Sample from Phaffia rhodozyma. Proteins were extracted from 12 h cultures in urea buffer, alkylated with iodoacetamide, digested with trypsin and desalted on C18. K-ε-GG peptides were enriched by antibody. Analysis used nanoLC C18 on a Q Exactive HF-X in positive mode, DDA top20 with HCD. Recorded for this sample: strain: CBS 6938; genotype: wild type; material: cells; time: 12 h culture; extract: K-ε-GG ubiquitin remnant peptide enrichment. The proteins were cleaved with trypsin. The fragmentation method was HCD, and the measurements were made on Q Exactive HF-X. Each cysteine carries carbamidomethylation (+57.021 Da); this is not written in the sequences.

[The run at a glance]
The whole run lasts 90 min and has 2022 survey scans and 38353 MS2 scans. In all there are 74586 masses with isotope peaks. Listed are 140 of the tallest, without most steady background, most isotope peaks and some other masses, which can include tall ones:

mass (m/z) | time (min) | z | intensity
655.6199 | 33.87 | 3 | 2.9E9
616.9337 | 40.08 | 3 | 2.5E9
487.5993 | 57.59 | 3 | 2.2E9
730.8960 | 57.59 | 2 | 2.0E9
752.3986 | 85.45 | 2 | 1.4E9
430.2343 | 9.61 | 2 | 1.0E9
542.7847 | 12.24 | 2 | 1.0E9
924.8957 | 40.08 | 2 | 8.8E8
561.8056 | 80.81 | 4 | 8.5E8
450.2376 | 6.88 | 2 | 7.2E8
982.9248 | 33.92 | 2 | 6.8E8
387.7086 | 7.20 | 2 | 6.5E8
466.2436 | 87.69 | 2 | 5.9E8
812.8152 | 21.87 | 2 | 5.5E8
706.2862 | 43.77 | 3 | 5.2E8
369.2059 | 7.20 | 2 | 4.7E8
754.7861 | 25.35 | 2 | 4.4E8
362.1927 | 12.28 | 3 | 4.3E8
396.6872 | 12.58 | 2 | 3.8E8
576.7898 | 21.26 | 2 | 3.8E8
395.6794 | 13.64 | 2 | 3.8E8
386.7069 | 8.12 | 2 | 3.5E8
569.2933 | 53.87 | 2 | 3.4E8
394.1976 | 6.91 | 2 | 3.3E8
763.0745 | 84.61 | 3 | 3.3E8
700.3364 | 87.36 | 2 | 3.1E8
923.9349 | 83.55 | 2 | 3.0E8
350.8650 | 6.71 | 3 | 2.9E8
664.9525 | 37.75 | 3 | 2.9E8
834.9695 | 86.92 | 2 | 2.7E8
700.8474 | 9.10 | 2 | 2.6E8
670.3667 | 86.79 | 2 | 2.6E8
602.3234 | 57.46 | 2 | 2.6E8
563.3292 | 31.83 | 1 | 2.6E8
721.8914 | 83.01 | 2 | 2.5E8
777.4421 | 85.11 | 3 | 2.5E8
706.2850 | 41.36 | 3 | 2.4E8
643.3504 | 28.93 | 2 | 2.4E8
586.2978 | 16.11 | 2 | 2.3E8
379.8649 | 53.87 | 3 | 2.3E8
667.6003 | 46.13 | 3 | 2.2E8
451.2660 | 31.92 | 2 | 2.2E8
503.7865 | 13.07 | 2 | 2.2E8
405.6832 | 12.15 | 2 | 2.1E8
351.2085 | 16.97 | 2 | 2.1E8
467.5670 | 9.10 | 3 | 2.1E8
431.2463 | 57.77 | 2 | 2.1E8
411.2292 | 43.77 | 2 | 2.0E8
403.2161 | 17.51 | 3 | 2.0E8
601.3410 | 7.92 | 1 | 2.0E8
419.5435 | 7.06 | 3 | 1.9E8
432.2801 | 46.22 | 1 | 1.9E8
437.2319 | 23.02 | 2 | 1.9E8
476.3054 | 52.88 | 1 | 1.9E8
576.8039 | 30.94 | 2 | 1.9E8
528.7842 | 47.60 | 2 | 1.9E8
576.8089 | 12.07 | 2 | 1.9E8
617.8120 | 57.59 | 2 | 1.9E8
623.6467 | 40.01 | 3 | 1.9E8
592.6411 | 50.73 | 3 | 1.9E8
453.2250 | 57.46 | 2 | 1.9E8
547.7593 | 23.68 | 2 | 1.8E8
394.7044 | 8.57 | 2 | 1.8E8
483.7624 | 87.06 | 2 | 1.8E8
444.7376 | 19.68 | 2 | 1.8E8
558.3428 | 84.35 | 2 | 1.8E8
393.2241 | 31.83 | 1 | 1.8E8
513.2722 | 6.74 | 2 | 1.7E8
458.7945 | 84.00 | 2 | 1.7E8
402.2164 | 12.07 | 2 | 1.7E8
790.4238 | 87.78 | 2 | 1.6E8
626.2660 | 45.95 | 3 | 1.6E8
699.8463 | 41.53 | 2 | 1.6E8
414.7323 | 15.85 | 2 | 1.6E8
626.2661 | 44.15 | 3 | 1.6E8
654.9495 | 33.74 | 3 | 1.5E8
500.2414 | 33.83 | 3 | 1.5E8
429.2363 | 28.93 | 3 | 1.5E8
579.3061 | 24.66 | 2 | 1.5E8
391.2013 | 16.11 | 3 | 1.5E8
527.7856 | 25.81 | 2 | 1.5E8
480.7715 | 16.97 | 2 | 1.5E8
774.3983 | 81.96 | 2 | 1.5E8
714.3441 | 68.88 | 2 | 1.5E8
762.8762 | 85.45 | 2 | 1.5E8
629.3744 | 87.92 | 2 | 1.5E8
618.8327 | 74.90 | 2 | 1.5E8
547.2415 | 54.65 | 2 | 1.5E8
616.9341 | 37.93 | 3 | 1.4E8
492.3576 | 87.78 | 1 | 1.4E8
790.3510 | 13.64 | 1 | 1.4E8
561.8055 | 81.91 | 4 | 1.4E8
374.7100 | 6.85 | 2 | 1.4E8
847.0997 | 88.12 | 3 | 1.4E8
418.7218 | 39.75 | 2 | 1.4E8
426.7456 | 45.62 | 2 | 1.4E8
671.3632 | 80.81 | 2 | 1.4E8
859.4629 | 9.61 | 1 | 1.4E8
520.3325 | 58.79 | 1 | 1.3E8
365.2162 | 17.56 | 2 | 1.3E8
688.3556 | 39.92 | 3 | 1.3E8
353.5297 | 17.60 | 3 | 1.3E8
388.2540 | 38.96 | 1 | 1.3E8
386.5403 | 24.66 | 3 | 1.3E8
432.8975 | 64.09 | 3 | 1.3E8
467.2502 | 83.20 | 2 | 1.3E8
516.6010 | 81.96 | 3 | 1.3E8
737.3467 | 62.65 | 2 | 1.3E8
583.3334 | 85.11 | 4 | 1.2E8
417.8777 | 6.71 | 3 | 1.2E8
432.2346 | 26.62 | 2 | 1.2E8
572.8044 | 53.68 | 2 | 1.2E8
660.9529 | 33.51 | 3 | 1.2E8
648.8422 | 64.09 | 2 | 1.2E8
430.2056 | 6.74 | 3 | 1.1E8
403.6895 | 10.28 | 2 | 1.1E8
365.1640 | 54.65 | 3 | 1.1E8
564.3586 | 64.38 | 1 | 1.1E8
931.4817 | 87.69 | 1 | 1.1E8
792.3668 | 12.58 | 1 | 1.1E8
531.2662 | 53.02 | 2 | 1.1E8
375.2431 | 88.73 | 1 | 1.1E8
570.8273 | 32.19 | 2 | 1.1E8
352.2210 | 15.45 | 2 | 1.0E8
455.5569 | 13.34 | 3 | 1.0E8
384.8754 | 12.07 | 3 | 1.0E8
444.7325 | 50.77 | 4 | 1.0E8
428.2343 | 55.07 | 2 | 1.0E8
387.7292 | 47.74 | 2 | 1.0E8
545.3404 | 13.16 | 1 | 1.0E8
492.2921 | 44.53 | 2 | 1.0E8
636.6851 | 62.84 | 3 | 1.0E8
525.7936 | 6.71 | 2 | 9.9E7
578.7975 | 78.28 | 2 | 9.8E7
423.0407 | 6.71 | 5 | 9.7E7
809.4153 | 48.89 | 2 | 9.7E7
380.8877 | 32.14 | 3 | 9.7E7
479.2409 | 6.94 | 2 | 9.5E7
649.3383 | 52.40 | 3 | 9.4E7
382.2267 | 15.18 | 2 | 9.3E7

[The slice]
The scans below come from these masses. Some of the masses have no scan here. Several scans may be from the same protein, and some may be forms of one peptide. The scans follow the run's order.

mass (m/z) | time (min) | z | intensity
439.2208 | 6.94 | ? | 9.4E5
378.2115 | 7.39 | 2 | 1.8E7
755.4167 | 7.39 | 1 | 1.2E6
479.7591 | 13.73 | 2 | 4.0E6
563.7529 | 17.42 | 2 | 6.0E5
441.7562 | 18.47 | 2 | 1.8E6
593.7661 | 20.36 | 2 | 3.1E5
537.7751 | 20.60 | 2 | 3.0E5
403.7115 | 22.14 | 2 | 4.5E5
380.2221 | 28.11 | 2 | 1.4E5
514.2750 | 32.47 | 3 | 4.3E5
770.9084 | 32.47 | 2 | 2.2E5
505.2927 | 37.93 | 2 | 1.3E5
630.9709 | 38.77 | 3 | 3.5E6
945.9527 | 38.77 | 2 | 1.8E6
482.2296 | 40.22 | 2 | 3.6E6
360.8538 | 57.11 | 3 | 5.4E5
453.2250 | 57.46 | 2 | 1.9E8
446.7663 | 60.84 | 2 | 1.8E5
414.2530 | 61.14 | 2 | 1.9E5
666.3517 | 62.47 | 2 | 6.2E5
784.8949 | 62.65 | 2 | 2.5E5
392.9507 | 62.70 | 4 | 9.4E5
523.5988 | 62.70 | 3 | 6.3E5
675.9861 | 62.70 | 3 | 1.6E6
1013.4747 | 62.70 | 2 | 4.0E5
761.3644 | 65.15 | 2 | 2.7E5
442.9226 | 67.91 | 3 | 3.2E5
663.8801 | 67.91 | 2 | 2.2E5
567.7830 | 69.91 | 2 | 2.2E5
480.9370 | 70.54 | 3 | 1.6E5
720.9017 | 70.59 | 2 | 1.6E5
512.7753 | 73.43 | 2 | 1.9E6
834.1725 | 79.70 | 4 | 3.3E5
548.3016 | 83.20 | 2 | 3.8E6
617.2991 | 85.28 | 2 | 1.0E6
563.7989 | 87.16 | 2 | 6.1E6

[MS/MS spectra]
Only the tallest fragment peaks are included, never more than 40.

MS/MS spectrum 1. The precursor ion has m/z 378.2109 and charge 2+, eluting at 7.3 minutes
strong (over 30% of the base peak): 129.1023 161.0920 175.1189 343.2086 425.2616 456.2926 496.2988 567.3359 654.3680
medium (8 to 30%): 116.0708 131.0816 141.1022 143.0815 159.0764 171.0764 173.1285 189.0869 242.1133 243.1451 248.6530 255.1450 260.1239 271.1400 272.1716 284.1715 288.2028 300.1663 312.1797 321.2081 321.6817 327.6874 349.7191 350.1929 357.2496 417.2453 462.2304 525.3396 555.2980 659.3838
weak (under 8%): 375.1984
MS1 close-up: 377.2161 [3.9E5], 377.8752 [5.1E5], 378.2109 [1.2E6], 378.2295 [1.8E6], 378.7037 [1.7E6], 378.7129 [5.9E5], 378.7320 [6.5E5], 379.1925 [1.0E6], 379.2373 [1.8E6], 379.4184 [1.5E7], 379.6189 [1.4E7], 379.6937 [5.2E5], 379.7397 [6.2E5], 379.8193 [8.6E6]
Top candidate: TSAALHR
Posterior probability: 99%
Interpreted peaks: y(5) 567.3359, y(1) 175.1189, y(4) 496.2988, a(2) 161.0920, y(3) 425.2616, y(6) 654.3680, b(2) 189.0869, b(2)-H2O 171.0764, b(3)-H2O 242.1133, y(2) 312.1797, y(6)++ 327.6874, int. AA 143.0815, y(5)++ 284.1715, y(4)++ 248.6530, int. SA 159.0764, int. SA-CO 131.0816, b(3) 260.1239

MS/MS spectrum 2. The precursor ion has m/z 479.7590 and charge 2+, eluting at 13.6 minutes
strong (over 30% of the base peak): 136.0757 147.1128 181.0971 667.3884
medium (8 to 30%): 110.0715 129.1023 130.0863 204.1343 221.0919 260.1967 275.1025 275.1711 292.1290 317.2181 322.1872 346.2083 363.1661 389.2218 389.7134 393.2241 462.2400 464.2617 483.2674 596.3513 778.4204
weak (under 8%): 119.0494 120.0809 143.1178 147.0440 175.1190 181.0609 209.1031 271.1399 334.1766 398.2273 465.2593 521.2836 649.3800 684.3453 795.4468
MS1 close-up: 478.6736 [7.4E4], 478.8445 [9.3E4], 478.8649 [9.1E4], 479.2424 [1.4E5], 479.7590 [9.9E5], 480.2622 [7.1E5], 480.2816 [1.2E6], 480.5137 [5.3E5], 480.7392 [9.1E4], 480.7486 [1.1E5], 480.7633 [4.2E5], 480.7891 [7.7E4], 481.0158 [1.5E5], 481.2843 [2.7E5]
Top candidate: YQALHAAGK
Posterior probability: 99%
Interpreted peaks: immonium Y 136.0757, y(7) 667.3884, y(1) 147.1128, b(2) 292.1290, y(1)-H2O 129.1023, y(5) 483.2674, y(8)-NH3++ 389.7134, y(6) 596.3513, int. ALHA 393.2241, y(4) 346.2083, y(8)-NH3 778.4204, int. ALH 322.1872, b(2)-NH3 275.1025, y(2) 204.1343, y(1)-NH3 130.0863, immonium H 110.0715, b(3) 363.1661, y(3) 275.1711, y(8) 795.4468, int. HA 209.1031, b(6) 684.3453, y(8)++ 398.2273

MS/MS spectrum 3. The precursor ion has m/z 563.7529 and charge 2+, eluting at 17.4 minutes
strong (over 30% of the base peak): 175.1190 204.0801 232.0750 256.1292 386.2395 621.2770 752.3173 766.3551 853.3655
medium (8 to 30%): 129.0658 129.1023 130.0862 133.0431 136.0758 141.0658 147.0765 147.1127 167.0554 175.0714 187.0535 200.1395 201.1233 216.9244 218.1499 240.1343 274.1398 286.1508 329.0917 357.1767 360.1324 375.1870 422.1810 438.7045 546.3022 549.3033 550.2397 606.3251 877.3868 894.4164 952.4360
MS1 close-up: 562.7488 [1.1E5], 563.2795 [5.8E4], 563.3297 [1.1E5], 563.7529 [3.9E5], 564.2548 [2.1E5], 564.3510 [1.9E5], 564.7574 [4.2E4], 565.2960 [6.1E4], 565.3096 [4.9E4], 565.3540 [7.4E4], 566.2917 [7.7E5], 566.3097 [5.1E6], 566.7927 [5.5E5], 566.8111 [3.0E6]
Top candidate: SSVTMAQCSR
Posterior probability: 99%
Interpreted peaks: y(7) 853.3655, y(5) 621.2770, y(6) 752.3173, y(1) 175.1190, b(3)-H2O 256.1292, y(4) 550.2397, int. AQC 360.1324, immonium C(cam) 133.0431, b(2) 175.0714, b(4)-H2O 357.1767, int. VT 201.1233, y(3) 422.1810, b(4) 375.1870, a(2) 147.0765, y(8) 952.4360, b(3) 274.1398

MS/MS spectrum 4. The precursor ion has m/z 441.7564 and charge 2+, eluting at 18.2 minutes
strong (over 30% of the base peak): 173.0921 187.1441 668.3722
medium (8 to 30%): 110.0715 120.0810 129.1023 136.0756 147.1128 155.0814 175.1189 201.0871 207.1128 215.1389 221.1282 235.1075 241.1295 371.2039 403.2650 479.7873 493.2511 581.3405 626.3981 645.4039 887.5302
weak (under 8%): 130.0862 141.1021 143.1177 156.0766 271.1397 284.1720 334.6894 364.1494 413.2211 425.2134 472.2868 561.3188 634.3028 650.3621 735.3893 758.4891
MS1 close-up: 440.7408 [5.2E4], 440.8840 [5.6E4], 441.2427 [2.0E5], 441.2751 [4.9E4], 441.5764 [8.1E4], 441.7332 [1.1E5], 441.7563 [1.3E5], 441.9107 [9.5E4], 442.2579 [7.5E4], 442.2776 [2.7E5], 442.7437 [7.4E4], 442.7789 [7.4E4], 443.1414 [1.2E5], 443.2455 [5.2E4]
Top candidate: TISPLSHK
Posterior probability: 99%
Interpreted peaks: a(2) 187.1441, y(6) 668.3722, b(2) 215.1389, y(1)-H2O 129.1023, y(5) 581.3405, y(1) 147.1128, y(3) 371.2039, immonium H 110.0715, y(1)-NH3 130.0862, y(2) 284.1720, y(6)-H2O 650.3621, y(6)++ 334.6894

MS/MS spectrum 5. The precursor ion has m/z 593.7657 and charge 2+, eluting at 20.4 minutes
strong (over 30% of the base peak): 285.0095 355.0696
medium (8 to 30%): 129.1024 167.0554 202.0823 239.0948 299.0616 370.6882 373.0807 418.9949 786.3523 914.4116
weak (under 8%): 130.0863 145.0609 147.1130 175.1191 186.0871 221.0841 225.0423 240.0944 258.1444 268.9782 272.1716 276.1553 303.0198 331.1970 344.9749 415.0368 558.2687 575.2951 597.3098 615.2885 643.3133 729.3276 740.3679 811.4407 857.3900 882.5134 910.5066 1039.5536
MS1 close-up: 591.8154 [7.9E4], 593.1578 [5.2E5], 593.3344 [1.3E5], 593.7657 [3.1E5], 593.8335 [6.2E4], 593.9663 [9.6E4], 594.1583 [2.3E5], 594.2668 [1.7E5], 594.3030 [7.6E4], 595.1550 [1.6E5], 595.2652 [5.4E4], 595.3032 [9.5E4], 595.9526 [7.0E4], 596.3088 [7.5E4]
Top candidate: SGGAGAGNGYYGR
Posterior probability: 99%
Interpreted peaks: y(7) 786.3523, y(9) 914.4116, b(3) 202.0823, y(8) 857.3900, y(1) 175.1191, y(5) 615.2885, b(2) 145.0609, y(4) 558.2687, y(6) 729.3276
Probably co-isolated: TRNPQITVEK/2 at m/z 593.33, with y(1) 147.1130, y(2) 276.1553, b(5) 597.3098, b(7) 811.4407, b(8) 910.5066, b(9) 1039.5536

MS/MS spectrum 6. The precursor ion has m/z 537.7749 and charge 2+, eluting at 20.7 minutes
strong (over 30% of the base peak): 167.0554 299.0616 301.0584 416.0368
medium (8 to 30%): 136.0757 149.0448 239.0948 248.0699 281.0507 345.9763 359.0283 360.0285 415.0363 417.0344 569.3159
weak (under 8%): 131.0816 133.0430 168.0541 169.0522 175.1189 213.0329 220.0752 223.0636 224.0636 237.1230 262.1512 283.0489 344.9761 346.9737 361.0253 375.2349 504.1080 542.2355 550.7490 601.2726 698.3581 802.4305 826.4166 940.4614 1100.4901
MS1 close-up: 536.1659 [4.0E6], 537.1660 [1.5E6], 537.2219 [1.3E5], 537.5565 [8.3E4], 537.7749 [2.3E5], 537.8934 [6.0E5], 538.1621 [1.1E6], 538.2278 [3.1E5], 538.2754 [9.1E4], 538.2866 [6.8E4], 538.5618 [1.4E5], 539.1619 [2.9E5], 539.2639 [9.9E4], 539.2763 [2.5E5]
Top candidate: SANPTQLESK
Posterior probability: 60%
Alternatives: anything else, 40%
Interpreted peaks: y(7) 802.4305, a(2) 131.0816
Probably co-isolated: SCYTCNQEGHISR/3 at m/z 537.89, with y(1) 175.1189, b(2) 248.0699, y(2) 262.1512, y(3) 375.2349, y(5) 569.3159, y(6) 698.3581, y(7) 826.4166, y(8) 940.4614, y(9) 1100.4901

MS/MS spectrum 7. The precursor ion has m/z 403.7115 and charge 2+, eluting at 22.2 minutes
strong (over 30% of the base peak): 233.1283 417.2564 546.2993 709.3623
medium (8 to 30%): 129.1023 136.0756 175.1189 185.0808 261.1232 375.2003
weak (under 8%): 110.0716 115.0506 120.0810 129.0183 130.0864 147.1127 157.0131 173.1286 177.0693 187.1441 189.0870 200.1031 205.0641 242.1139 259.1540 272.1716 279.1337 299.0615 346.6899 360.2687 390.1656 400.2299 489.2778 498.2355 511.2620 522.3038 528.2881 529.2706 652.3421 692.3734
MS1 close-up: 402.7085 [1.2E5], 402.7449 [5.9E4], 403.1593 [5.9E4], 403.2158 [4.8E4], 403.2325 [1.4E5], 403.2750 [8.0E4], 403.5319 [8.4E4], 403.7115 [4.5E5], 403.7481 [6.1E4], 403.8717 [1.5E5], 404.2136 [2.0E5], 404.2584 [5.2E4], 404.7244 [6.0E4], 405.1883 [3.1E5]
Top candidate: no confident match

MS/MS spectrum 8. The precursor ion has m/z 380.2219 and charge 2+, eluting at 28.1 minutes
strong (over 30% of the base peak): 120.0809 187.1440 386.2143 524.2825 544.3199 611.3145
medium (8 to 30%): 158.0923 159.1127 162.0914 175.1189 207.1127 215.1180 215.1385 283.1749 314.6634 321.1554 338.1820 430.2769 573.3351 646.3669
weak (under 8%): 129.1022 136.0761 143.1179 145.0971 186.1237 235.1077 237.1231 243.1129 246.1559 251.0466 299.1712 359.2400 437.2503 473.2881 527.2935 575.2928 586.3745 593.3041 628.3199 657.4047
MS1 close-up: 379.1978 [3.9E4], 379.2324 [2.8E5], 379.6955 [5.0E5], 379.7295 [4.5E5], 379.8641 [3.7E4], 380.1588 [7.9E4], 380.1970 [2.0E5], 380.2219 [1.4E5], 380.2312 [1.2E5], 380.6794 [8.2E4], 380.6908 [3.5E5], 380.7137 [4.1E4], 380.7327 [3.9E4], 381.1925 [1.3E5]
Top candidate: SVGVLER
Posterior probability: 35%
Alternatives: LSEAIAR, 30%; anything else, 35%
The evidence is split between these peptides.
Interpreted peaks for the first candidate: y(1) 175.1189, a(2) 159.1127, y(5) 573.3351, y(1)-NH3 158.0923

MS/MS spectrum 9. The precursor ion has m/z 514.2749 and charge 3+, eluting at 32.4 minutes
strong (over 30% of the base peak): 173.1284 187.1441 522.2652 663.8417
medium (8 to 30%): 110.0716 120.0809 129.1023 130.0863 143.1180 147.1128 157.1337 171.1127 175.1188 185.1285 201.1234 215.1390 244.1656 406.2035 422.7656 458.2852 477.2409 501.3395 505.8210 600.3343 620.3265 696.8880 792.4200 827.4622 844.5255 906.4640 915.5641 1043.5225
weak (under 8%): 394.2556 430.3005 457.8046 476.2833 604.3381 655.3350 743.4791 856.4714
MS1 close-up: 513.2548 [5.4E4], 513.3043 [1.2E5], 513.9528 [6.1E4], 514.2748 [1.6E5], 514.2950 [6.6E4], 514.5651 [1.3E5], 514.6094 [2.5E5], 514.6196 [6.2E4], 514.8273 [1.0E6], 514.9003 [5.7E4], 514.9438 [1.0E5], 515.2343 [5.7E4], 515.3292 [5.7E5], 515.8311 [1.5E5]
Top candidate: TLSPVHNSTQSLTR
Posterior probability: 99%
Interpreted peaks: a(2) 187.1441, y(9)++ 522.2652, y(12)++ 663.8417, int. LS-CO 173.1284, y(8) 906.4640, b(2) 215.1390, immonium H 110.0716, int. LS 201.1234, y(9) 1043.5225, y(7) 792.4200, y(11)++ 620.3265, y(1) 175.1188, y(4) 476.2833, y(5) 604.3381, y(12)-NH3++ 655.3350

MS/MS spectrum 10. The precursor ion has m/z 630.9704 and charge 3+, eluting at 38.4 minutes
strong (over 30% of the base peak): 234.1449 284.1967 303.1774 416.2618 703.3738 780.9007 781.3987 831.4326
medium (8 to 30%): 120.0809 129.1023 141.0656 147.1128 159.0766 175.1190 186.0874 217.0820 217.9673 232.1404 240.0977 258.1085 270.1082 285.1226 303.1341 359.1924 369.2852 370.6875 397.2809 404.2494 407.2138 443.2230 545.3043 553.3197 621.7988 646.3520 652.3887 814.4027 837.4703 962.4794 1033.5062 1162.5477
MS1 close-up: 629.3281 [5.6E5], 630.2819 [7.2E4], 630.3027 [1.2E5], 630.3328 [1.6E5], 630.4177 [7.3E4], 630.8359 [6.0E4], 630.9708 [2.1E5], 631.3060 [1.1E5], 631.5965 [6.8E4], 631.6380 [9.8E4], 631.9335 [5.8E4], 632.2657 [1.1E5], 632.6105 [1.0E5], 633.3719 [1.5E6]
Top candidate: ASEQAK[+114.0429]EAMQGTEIAGR
Posterior probability: 99%
Interpreted peaks: y(7) 703.3738, y(8) 831.4326, y(4) 416.2618, y(3) 303.1774, y(1) 175.1190, y(5) 545.3043, b(2)-H2O 141.0656, y(6) 646.3520, y(8)-NH3 814.4027, b(3)-H2O 270.1082, y(9) 962.4794, y(10) 1033.5062, int. QG 186.0874, int. EQ-H2O 240.0977, int. EQ 258.1085, b(2) 159.0766, y(8)-H2O++ 407.2138, y(2) 232.1404, int. AK[+114.0429]E 443.2230, y(11) 1162.5477, int. SE 217.0820

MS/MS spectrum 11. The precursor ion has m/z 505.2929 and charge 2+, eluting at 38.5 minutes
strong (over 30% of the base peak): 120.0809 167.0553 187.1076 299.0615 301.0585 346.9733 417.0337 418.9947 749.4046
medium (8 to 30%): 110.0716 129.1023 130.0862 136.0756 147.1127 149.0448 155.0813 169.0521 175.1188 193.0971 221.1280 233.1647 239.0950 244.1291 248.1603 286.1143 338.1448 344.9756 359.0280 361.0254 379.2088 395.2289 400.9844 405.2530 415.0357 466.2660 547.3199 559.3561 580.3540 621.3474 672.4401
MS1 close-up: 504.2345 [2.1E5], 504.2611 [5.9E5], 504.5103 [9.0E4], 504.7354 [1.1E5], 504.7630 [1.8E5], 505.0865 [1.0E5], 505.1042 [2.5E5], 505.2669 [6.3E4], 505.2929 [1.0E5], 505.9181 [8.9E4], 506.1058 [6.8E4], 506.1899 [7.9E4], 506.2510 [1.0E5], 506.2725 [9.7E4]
Top candidate: AEHLISIAR
Posterior probability: 90%
Interpreted peaks: y(5) 559.3561, immonium H 110.0716, y(6) 672.4401, y(7)++ 405.2530, y(1) 175.1188, b(3) 338.1448

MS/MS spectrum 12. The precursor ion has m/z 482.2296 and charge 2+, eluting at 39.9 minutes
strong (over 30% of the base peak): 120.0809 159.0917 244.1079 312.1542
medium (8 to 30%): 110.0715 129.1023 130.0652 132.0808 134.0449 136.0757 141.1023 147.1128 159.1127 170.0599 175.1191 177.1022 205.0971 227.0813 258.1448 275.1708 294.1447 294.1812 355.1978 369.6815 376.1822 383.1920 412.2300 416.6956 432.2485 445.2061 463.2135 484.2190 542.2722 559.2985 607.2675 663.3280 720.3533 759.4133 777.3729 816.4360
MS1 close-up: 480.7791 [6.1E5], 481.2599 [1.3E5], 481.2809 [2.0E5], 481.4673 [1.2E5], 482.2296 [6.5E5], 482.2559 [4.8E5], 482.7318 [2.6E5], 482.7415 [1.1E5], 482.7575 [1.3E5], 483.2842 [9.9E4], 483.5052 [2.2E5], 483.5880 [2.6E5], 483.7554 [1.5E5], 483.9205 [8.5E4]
Top candidate: WGLGSSK[+114.0429]D
Posterior probability: 99%
Interpreted peaks: immonium W 159.0917, b(2) 244.1079, y(2) 376.1822, y(3)-H2O 445.2061, y(7) 777.3729, y(1) 134.0449, y(5) 607.2675, int. LGS 258.1448, y(6) 720.3533, y(3) 463.2135

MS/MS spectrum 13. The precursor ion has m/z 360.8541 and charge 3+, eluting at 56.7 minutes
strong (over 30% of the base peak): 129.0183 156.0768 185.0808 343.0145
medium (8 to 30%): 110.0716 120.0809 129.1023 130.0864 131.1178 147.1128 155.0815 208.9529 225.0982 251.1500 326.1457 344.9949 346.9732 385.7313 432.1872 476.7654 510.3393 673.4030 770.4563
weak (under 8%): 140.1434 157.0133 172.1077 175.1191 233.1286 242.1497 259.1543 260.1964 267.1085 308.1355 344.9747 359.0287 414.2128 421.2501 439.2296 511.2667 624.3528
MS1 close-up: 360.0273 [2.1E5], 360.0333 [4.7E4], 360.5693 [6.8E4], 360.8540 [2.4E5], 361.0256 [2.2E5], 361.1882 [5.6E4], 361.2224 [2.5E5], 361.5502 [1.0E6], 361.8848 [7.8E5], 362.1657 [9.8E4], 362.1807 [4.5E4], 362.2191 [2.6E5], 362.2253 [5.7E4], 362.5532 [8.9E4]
Top candidate: TSHLPLFEH
Posterior probability: 98%
Interpreted peaks: y(1) 156.0768, immonium H 110.0716, immonium F 120.0809, b(3) 326.1457, y(3) 432.1872, b(4) 439.2296, y(2)-H2O 267.1085, b(3)-H2O 308.1355

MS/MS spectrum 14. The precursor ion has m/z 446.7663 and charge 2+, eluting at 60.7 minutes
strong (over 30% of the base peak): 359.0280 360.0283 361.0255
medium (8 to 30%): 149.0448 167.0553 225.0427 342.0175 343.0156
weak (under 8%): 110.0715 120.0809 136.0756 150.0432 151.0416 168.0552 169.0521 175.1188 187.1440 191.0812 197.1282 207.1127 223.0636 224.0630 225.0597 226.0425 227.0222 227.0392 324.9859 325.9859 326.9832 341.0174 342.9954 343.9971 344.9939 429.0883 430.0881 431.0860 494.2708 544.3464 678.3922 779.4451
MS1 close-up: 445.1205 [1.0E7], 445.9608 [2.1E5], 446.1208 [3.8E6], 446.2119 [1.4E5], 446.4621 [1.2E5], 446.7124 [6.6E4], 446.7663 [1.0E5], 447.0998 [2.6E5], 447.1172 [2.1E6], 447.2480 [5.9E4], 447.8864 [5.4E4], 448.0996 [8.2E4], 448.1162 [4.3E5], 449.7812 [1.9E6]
Top candidate: LTALFTAR
Posterior probability: 90%
Interpreted peaks: immonium F 120.0809, y(6) 678.3922, b(2)-H2O 197.1282, y(4) 494.2708, y(1) 175.1188, a(2) 187.1440, y(7) 779.4451

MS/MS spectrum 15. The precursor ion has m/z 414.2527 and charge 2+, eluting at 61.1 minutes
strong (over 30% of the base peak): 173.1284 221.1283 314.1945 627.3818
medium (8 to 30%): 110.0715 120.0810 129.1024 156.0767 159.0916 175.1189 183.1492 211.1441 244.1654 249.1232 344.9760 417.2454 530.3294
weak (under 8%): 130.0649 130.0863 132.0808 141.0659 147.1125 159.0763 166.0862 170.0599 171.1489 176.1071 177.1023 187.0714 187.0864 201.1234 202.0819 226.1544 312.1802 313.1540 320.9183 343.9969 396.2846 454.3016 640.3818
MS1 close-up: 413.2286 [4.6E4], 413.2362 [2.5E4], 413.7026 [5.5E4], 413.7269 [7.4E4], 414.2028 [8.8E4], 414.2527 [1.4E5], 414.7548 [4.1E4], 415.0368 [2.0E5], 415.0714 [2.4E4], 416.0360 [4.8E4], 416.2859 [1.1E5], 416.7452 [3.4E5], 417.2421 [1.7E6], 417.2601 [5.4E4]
Top candidate: no confident match

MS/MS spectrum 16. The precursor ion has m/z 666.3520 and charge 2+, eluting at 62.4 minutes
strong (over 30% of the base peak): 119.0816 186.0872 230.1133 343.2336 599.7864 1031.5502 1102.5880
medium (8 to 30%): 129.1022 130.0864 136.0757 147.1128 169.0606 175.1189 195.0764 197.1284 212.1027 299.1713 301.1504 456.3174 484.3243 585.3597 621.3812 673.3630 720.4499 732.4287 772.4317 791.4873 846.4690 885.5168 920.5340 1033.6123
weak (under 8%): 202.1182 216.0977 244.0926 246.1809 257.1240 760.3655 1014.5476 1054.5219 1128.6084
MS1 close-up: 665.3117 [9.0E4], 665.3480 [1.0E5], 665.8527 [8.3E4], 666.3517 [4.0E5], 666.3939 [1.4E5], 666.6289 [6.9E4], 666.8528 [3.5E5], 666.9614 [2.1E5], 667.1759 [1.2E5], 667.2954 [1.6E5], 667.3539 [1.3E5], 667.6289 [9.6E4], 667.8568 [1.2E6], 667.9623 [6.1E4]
Top candidate: TQAGQNFELPVK
Posterior probability: 99%
Interpreted peaks: b(2) 230.1133, y(10) 1102.5880, y(3) 343.2336, y(9) 1031.5502, y(4) 456.3174, y(1) 147.1128, b(3) 301.1504, y(7) 846.4690, y(6) 732.4287, y(1)-H2O 129.1022, y(1)-NH3 130.0864, b(2)-H2O 212.1027, y(5) 585.3597, int. PV 197.1284, a(2) 202.1182, int. QAG 257.1240, y(2) 246.1809
Probably co-isolated: GQILEAVHPVIR/2 at m/z 666.39, with y(1) 175.1189, b(2) 186.0872, b(3) 299.1713, y(4) 484.3243, y(5) 621.3812, y(6) 720.4499, y(7) 791.4873, y(8) 920.5340, y(9) 1033.6123

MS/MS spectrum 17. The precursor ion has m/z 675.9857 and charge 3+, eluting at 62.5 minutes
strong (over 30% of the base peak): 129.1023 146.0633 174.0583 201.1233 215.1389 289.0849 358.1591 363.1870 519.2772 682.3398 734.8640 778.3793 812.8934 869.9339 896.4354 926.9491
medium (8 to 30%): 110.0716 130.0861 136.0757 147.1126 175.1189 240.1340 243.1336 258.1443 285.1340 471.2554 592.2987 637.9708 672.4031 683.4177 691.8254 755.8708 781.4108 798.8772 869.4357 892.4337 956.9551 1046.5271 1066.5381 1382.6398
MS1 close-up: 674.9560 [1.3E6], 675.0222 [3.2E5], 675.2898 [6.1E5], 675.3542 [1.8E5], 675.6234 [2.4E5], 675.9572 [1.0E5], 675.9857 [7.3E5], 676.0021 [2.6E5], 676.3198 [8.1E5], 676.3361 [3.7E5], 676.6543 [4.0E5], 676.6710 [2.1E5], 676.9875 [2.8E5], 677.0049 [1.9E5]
Top candidate: [+42.0106]-MDLK[+114.0429]DNEKDVYGVSEK
Posterior probability: 99%
Interpreted peaks: a(1) 146.0633, b(1) 174.0583, y(13)++ 812.8934, y(15)++ 926.9491, y(6) 682.3398, y(3) 363.1870, y(5) 519.2772, y(1)-H2O 129.1023, b(2) 289.0849, y(14)++ iso1 869.9339, y(8) 896.4354, immonium Y 136.0757, y(12)++ 691.8254, y(14)++ 869.4357, y(1) 147.1126, int. DLK[+114.0429] 471.2554, y(7) 781.4108, y(1)-NH3 130.0861, y(12) 1382.6398, y(2)-H2O 258.1443

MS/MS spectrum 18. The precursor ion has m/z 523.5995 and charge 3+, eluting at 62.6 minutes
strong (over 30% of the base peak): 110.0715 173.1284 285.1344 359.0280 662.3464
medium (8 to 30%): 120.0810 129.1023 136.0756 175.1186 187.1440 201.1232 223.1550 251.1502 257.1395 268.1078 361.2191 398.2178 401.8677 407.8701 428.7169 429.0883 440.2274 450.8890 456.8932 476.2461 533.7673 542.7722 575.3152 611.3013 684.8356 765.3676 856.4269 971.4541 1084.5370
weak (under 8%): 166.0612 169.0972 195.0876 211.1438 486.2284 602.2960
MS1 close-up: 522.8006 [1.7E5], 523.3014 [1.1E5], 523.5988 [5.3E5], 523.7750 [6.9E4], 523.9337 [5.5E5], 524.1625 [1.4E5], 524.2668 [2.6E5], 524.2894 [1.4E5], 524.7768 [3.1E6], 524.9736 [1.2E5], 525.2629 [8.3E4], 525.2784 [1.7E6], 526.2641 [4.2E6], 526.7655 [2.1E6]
Top candidate: TVFHLDGHSVDVSR
Posterior probability: 99%
Interpreted peaks: a(2) 173.1284, int. FH 285.1344, y(6) 662.3464, immonium H 110.0715, b(2) 201.1232, y(11)++ 611.3013, y(3) 361.2191, y(4) 476.2461, immonium F 120.0810, y(12)++ 684.8356, y(10)++ 542.7722, y(9) 971.4541, y(5) 575.3152, y(11)+++ 407.8701, y(10) 1084.5370, y(12)+++ 456.8932, y(8) 856.4269, int. HL 251.1502, y(1) 175.1186, int. FHL 398.2178, int. FH-CO 257.1395, y(10)-H2O++ 533.7673, int. HL-CO 223.1550, y(8)++ 428.7169, y(9)++ 486.2284, int. GH 195.0876, y(11)-H2O++ 602.2960

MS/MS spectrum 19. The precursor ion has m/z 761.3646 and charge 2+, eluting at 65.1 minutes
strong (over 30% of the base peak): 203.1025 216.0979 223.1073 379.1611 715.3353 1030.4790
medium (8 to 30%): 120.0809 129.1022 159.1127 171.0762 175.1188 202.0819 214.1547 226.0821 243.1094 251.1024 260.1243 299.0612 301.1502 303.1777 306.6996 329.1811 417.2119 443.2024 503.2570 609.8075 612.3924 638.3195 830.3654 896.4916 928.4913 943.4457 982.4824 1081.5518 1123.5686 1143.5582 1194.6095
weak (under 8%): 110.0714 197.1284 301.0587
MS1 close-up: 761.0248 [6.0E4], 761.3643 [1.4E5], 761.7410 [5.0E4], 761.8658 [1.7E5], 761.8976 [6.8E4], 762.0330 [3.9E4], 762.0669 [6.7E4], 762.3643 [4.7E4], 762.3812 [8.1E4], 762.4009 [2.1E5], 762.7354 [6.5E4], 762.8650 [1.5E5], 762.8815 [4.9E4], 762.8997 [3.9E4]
Top candidate: SYQISLDPDAEQR
Posterior probability: 99%
Interpreted peaks: y(6) 715.3353, y(9) 1030.4790, b(3) 379.1611, a(2) 223.1073, b(2) 251.1024, y(7) 830.3654, y(4) 503.2570, y(10) 1143.5582, y(8) 943.4457, y(1) 175.1188, int. QIS 329.1811, y(2) 303.1777

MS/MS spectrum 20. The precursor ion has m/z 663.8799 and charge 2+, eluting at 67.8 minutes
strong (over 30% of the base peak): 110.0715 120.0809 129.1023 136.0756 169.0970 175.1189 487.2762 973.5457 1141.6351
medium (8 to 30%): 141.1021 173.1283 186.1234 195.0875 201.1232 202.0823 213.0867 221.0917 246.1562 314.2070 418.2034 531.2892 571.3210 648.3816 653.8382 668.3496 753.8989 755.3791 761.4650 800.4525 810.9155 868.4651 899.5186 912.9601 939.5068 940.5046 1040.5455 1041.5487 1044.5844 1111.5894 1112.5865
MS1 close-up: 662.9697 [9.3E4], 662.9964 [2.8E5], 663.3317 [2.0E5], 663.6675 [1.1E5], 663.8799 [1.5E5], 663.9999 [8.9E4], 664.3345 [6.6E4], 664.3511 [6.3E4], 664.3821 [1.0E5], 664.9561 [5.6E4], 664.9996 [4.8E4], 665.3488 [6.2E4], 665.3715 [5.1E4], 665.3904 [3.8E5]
Top candidate: GKPAPDIFLAAAR
Posterior probability: 99%
Interpreted peaks: immonium F 120.0809, y(9) 973.5457, y(9)++ 487.2762, y(1) 175.1189, y(11) 1141.6351, b(2)-NH3 169.0970, y(11)++ 571.3210, b(2) 186.1234, y(6) 648.3816, y(10) 1044.5844, y(7) 761.4650, y(2) 246.1562, int. PD 213.0867
Probably co-isolated: YGFNSLGHATALSHIQDR/3 at m/z 663.00, with b(2) 221.0917, y(3) 418.2034, y(4) 531.2892, y(5) 668.3496, y(6) 755.3791, y(7) 868.4651, y(9) 1040.5455, y(10) 1111.5894

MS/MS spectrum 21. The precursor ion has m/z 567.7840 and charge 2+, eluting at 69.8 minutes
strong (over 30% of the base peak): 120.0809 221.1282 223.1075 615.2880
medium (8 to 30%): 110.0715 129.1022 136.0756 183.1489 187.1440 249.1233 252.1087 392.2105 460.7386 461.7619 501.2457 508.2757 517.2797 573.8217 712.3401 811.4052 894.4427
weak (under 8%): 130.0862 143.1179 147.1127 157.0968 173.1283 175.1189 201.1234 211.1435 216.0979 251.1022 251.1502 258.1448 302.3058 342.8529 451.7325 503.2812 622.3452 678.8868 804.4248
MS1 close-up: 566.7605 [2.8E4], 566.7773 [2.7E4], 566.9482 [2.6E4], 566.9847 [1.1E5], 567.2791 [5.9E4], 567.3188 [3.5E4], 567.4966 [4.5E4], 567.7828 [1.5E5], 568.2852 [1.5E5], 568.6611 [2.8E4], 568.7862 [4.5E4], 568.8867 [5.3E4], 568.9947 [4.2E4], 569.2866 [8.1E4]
Top candidate: SYLHNPVTFG
Posterior probability: 99%
Interpreted peaks: immonium F 120.0809, y(2) 223.1075, b(5) 615.2880, int. TF-CO 221.1282, immonium H 110.0715, immonium Y 136.0756, int. TF 249.1233, int. HN 252.1087, b(4) 501.2457, b(7) 811.4052, b(8)-H2O 894.4427, b(6) 712.3401, int. LH 251.1502, int. VT-CO 173.1283, b(2) 251.1022, int. VT 201.1234

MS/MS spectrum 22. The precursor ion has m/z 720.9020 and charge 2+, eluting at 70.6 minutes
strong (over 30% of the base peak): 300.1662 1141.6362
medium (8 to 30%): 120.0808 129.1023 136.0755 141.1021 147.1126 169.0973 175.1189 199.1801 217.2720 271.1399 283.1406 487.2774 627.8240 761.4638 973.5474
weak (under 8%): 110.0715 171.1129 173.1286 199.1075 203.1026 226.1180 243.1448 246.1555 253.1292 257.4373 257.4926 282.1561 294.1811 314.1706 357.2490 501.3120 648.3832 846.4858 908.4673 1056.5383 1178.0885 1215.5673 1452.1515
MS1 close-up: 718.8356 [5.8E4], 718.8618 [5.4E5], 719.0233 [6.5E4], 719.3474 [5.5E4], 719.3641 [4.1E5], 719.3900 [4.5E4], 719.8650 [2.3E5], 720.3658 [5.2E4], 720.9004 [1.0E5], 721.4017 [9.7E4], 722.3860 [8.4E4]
Compared with scan 20, this peptide measures about 114.04 Da heavier. Shared peaks include scan 20's y(1), y(2), y(6), y(7), y(9), y(9)++ and y(11). Moved by the same mass: scan 20's b(2) to 300.1662.
Top candidate: GK[+114.0429]PAPDIFLAAAR
Posterior probability: 98%
Interpreted peaks: y(11) 1141.6362, b(2) 300.1662, y(9) 973.5474, y(9)++ 487.2774, b(2)-NH3 283.1406, y(1) 175.1189, int. PA 169.0973, int. PA-CO 141.1021, immonium F 120.0808, y(7) 761.4638, y(2) 246.1555, y(6) 648.3832, b(2)-H2O 282.1561, y(5) 501.3120

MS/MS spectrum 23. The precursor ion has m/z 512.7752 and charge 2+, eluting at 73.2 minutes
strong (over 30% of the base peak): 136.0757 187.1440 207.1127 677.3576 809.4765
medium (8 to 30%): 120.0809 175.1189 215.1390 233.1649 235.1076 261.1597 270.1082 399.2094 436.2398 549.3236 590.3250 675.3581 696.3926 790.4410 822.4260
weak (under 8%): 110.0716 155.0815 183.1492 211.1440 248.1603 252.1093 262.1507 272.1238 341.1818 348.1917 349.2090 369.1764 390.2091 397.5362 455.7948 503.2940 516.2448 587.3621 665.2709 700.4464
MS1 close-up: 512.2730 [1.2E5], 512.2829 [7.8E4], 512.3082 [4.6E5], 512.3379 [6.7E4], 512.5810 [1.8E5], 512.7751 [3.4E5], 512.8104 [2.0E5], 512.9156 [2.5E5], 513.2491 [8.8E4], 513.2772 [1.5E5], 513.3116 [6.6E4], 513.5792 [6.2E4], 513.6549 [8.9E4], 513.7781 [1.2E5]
Top candidate: SFLSSLSQR
Posterior probability: 99%
Interpreted peaks: a(2) 207.1127, y(6) 677.3576, y(7) 790.4410, b(2) 235.1076, immonium F 120.0809, y(5) 590.3250, y(1) 175.1189, y(3) 390.2091, y(4) 503.2940, b(3) 348.1917
Probably co-isolated: TIIFLSTTK/2 at m/z 512.31, with b(2) 215.1390, y(2) 248.1603, y(3) 349.2090, y(4) 436.2398, y(5) 549.3236, y(6) 696.3926, y(7) 809.4765

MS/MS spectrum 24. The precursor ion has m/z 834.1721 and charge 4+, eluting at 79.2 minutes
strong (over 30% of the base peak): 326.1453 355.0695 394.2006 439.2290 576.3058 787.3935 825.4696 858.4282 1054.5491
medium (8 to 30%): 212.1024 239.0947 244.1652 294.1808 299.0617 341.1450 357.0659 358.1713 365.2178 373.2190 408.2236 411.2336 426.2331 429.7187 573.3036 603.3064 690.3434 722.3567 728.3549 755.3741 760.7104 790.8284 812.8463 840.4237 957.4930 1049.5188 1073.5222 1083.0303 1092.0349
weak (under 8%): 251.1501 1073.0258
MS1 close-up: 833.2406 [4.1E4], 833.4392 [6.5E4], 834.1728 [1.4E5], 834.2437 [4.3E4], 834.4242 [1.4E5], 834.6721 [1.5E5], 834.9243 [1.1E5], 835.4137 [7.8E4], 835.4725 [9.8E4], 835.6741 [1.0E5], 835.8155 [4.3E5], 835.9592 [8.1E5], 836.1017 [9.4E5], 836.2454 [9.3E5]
Top candidate: TSHLPLFEHFHPHVLTSDSPPVAPSTEPTR
Posterior probability: 90%
Interpreted peaks: y(7) 787.3935, y(11)++ 576.3058, y(10) 1054.5491, b(3) 326.1453, y(7)++ 394.2006, b(4) 439.2290, y(8) 858.4282, b(19)-H2O++ 1083.0303, b(12)++ 722.3567, b(20)+++ 760.7104, b(19)++ 1092.0349, y(3) 373.2190, y(6) 690.3434, y(9) 957.4930, b(19)+++ 728.3549, y(8)++ 429.7187, int. PPVA 365.2178, b(14)++ 840.4237, int. PPV 294.1808, a(4) 411.2336, y(5) 603.3064, int. HL 251.1501

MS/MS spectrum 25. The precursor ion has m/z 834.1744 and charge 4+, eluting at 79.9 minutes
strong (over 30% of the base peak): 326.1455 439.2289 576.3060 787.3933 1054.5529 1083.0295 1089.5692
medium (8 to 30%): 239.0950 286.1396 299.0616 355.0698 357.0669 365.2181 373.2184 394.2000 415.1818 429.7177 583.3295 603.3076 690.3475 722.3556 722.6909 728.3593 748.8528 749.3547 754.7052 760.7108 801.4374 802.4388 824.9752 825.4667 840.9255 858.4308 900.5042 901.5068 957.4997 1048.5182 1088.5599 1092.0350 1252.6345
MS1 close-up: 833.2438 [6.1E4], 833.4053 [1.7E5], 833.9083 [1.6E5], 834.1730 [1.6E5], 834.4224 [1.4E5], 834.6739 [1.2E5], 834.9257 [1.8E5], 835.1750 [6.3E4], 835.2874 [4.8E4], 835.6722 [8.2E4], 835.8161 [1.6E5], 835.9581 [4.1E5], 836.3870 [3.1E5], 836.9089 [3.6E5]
The same precursor as scan 24. The peaks in common include that scan's y(6), y(7), y(7)++, y(8), y(8)++, y(9), y(10) and y(11)++.
Top candidate: TSHLPLFEHFHPHVLTSDSPPVAPSTEPTR
Posterior probability: 90%
Interpreted peaks: y(7) 787.3933, y(11)++ 576.3060, y(10) 1054.5529, b(3) 326.1455, b(4) 439.2289, b(19)-H2O++ 1083.0295, y(8) 858.4308, y(7)++ 394.2000, b(19)++ 1092.0350, b(20)+++ 760.7108, b(12)++ 722.3556, y(6) 690.3475, y(3) 373.2184, int. PPVA 365.2181, y(9) 957.4997, y(8)++ 429.7177, b(19)+++ 728.3593, y(5) 603.3076, b(18)++ 1048.5182, int. PST 286.1396, int. PSTE 415.1818

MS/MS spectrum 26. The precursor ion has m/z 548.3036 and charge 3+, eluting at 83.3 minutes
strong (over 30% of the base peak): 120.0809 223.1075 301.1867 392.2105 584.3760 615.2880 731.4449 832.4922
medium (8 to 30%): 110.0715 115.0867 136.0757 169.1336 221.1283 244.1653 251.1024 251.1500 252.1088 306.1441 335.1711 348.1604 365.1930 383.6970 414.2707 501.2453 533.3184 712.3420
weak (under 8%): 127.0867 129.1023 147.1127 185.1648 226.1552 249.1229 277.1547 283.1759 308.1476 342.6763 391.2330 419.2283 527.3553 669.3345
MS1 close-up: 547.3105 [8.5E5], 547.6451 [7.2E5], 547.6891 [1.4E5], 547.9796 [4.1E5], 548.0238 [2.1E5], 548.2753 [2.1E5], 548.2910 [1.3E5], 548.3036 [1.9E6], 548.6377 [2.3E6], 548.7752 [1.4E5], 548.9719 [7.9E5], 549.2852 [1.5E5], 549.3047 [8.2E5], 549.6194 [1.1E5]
Against scan 21, this peptide measures about 508.34 Da heavier. The peaks in common include that scan's b(2), b(4), b(5) and b(6). Moved by the same mass: scan 21's y(2) to 731.4449 (y(7) here).
Top candidate: SYLHNPVTFGLIGPK
Posterior probability: 99%
Interpreted peaks: y(8) 832.4922, b(5) 615.2880, a(2) 223.1075, y(3) 301.1867, y(6) 584.3760, y(7) 731.4449, immonium F 120.0809, y(4) 414.2707, int. LH 251.1500, y(2) 244.1653, int. LHN 365.1930, int. HN 252.1088, immonium H 110.0715, immonium Y 136.0757, b(6)-NH3++ 348.1604, b(2) 251.1024, b(6) 712.3420, int. TF-CO 221.1283, int. TFG 306.1441, b(4) 501.2453, int. YL 277.1547, int. TFGL 419.2283, b(5)++ 308.1476, y(5) 527.3553, y(3)-H2O 283.1759, y(2)-H2O 226.1552, y(1) 147.1127, y(1)-H2O 129.1023, int. TF 249.1229

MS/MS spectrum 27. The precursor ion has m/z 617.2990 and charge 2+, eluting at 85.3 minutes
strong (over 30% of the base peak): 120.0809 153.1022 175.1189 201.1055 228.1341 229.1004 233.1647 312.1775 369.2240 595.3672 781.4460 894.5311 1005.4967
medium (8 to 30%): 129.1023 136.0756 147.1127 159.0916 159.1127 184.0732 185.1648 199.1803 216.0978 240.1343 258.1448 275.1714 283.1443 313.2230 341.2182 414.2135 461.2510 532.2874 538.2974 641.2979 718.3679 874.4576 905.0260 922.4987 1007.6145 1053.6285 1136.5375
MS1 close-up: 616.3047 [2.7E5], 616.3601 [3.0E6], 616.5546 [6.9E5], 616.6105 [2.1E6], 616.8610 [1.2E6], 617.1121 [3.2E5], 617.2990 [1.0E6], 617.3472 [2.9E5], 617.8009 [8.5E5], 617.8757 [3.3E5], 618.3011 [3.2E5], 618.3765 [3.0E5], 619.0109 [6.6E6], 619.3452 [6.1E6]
Top candidate: PMMGVWAWQK
Posterior probability: 99%
Interpreted peaks: a(2) 201.1055, b(2) 229.1004, y(8) 1005.4967, y(3) 461.2510, y(7) 874.4576, y(5) 718.3679, immonium W 159.0916, y(9) 1136.5375, y(2)-NH3 258.1448, y(4) 532.2874, y(1)-H2O 129.1023, int. GVWA 414.2135, y(2) 275.1714, y(1) 147.1127

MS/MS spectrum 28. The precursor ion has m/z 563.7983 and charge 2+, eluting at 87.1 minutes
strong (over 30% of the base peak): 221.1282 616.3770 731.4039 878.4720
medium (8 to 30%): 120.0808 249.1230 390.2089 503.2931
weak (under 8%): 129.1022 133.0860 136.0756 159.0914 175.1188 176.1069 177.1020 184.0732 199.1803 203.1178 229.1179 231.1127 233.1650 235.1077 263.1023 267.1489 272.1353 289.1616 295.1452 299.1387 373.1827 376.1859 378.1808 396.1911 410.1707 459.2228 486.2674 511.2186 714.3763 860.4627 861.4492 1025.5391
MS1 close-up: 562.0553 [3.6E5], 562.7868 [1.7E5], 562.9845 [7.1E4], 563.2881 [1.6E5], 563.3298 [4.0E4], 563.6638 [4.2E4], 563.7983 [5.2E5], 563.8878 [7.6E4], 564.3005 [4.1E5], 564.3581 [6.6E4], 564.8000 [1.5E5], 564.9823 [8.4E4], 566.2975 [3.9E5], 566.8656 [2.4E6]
Top candidate: TFFDLITNR
Posterior probability: 99%
Interpreted peaks: a(2) 221.1282, y(7) 878.4720, y(6) 731.4039, y(5) 616.3770, b(2) 249.1230, y(4) 503.2931, immonium F 120.0808, y(3) 390.2089, y(1) 175.1188, int. FD 263.1023, int. FDL 376.1859, int. FF-CO 267.1489, y(3)-NH3 373.1827, int. FFD 410.1707, b(4) 511.2186, y(2) 289.1616, y(7)-NH3 861.4492, int. FD-CO 235.1077, y(2)-NH3 272.1353, y(8) 1025.5391, y(6)-NH3 714.3763, y(7)-H2O 860.4627, b(3)-H2O 378.1808, b(3) 396.1911, b(2)-H2O 231.1127, y(4)-NH3 486.2674, int. FF 295.1452, int. DL 229.1179

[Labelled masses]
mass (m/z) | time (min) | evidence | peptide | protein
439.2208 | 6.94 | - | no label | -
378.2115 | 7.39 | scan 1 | TSAALHR | Splicing factor 3a, subunit 1 (A0A0F7SI04)
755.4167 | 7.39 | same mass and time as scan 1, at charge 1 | TSAALHR | Splicing factor 3a, subunit 1 (A0A0F7SI04)
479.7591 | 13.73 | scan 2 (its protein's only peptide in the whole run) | YQALHAAGK | Phosphoprotein/predicted coiled-coil protein (A0A0F7SXG3) (rests on one peptide)
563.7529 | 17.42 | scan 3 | SSVTMAQCSR | NADH-ubiquinone oxidoreductase 78 kDa subunit, mitochondrial (A0A0F7SNQ9)
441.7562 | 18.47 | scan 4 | TISPLSHK | Pre-rRNA-processing protein IPI3 (A0A0F7SJ80)
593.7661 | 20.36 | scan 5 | SGGAGAGNGYYGR | Protein Mei2, essential for commitment to meiosis, and related proteins (A0A0F7SJK0)
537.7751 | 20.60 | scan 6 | SANPTQLESK (uncertain) | Splicing factor 3a, subunit 1 (A0A0F7SI04), if the peptide is right
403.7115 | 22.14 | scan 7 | no label | -
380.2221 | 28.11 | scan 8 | SVGVLER (only a guess) | Pre-rRNA-processing protein IPI3 (A0A0F7SJ80), if the peptide is right
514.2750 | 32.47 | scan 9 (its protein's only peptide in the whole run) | TLSPVHNSTQSLTR | Exocyst complex protein EXO70 (A0A0F7SSU2) (rests on one peptide)
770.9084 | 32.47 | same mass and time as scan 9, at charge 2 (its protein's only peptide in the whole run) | TLSPVHNSTQSLTR | Exocyst complex protein EXO70 (A0A0F7SSU2) (rests on one peptide)
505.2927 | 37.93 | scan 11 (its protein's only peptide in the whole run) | AEHLISIAR | Succinate semialdehyde dehydrogenase (A0A0F7STL9) (rests on one peptide)
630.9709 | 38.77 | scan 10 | ASEQAK[+114.0429]EAMQGTEIAGR | Protein Mei2, essential for commitment to meiosis, and related proteins (A0A0F7SJK0)
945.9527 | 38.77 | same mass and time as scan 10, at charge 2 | ASEQAK[+114.0429]EAMQGTEIAGR | Protein Mei2, essential for commitment to meiosis, and related proteins (A0A0F7SJK0)
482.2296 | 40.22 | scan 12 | WGLGSSK[+114.0429]D | Predicted haloacid-halidohydrolase and related hydrolases (A0A0F7SLB3)
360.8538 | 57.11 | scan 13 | TSHLPLFEH | Predicted haloacid-halidohydrolase and related hydrolases (A0A0F7SLB3)
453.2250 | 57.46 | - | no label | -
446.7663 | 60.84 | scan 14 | LTALFTAR | Splicing factor 3a, subunit 1 (A0A0F7SI04)
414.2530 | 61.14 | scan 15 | no label | -
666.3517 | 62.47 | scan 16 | TQAGQNFELPVK | NADH-ubiquinone oxidoreductase 78 kDa subunit, mitochondrial (A0A0F7SNQ9)
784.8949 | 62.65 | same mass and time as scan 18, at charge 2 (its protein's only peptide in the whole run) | TVFHLDGHSVDVSR | -domain-containing protein (A0A0F7SJG9) (rests on one peptide)
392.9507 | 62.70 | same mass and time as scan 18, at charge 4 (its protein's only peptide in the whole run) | TVFHLDGHSVDVSR | -domain-containing protein (A0A0F7SJG9) (rests on one peptide)
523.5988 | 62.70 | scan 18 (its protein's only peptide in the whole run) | TVFHLDGHSVDVSR | -domain-containing protein (A0A0F7SJG9) (rests on one peptide)
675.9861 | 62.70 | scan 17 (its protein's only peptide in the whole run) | [+42.0106]-MDLK[+114.0429]DNEKDVYGVSEK | Permease of the major facilitator superfamily (A0A0F7SW50) (rests on one peptide)
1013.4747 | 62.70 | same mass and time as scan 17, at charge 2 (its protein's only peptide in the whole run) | [+42.0106]-MDLK[+114.0429]DNEKDVYGVSEK | Permease of the major facilitator superfamily (A0A0F7SW50) (rests on one peptide)
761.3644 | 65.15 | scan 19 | SYQISLDPDAEQR | NADH-ubiquinone oxidoreductase 78 kDa subunit, mitochondrial (A0A0F7SNQ9)
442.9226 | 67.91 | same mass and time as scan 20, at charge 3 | GKPAPDIFLAAAR | Predicted haloacid-halidohydrolase and related hydrolases (A0A0F7SLB3)
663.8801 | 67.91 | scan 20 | GKPAPDIFLAAAR | Predicted haloacid-halidohydrolase and related hydrolases (A0A0F7SLB3)
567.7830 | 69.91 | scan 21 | SYLHNPVTFG | NADH-ubiquinone oxidoreductase 78 kDa subunit, mitochondrial (A0A0F7SNQ9)
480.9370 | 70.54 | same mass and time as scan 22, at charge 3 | GK[+114.0429]PAPDIFLAAAR | Predicted haloacid-halidohydrolase and related hydrolases (A0A0F7SLB3)
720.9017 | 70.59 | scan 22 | GK[+114.0429]PAPDIFLAAAR | Predicted haloacid-halidohydrolase and related hydrolases (A0A0F7SLB3)
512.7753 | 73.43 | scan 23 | SFLSSLSQR | Splicing factor 3a, subunit 1 (A0A0F7SI04)
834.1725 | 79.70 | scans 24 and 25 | TSHLPLFEHFHPHVLTSDSPPVAPSTEPTR | Predicted haloacid-halidohydrolase and related hydrolases (A0A0F7SLB3)
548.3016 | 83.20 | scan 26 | SYLHNPVTFGLIGPK | NADH-ubiquinone oxidoreductase 78 kDa subunit, mitochondrial (A0A0F7SNQ9)
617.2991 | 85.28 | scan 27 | PMMGVWAWQK | Pre-rRNA-processing protein IPI3 (A0A0F7SJ80)
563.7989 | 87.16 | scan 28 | TFFDLITNR | Protein Mei2, essential for commitment to meiosis, and related proteins (A0A0F7SJK0)

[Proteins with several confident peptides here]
- Scans 1, 14 and 23: 3 peptides of Splicing factor 3a, subunit 1 (A0A0F7SI04, Phaffia rhodozyma). These scans cover residues 57-63, 170-177 and 181-189 of its 769 residues. Scan 6 may belong here too.
- Scans 3, 16, 19, 21 and 26: 5 peptides of NADH-ubiquinone oxidoreductase 78 kDa subunit, mitochondrial (A0A0F7SNQ9, Phaffia rhodozyma). These scans cover residues 429-443, 692-703, 714-723 and 729-741 of its 751 residues.
- Scans 4 and 27: 2 peptides of Pre-rRNA-processing protein IPI3 (A0A0F7SJ80, Phaffia rhodozyma). These scans cover residues 67-76 and 345-352 of its 539 residues. Scan 8 may belong here too.
- Scans 5, 10 and 28: 3 peptides of Protein Mei2, essential for commitment to meiosis, and related proteins (A0A0F7SJK0, Phaffia rhodozyma). These scans cover residues 185-193, 205-221 and 422-434 of its 774 residues.
- Scans 12, 13, 20, 22, 24 and 25: 4 peptides of Predicted haloacid-halidohydrolase and related hydrolases (A0A0F7SLB3, Phaffia rhodozyma). These scans cover residues 130-172 and 251-258 of its 258 residues.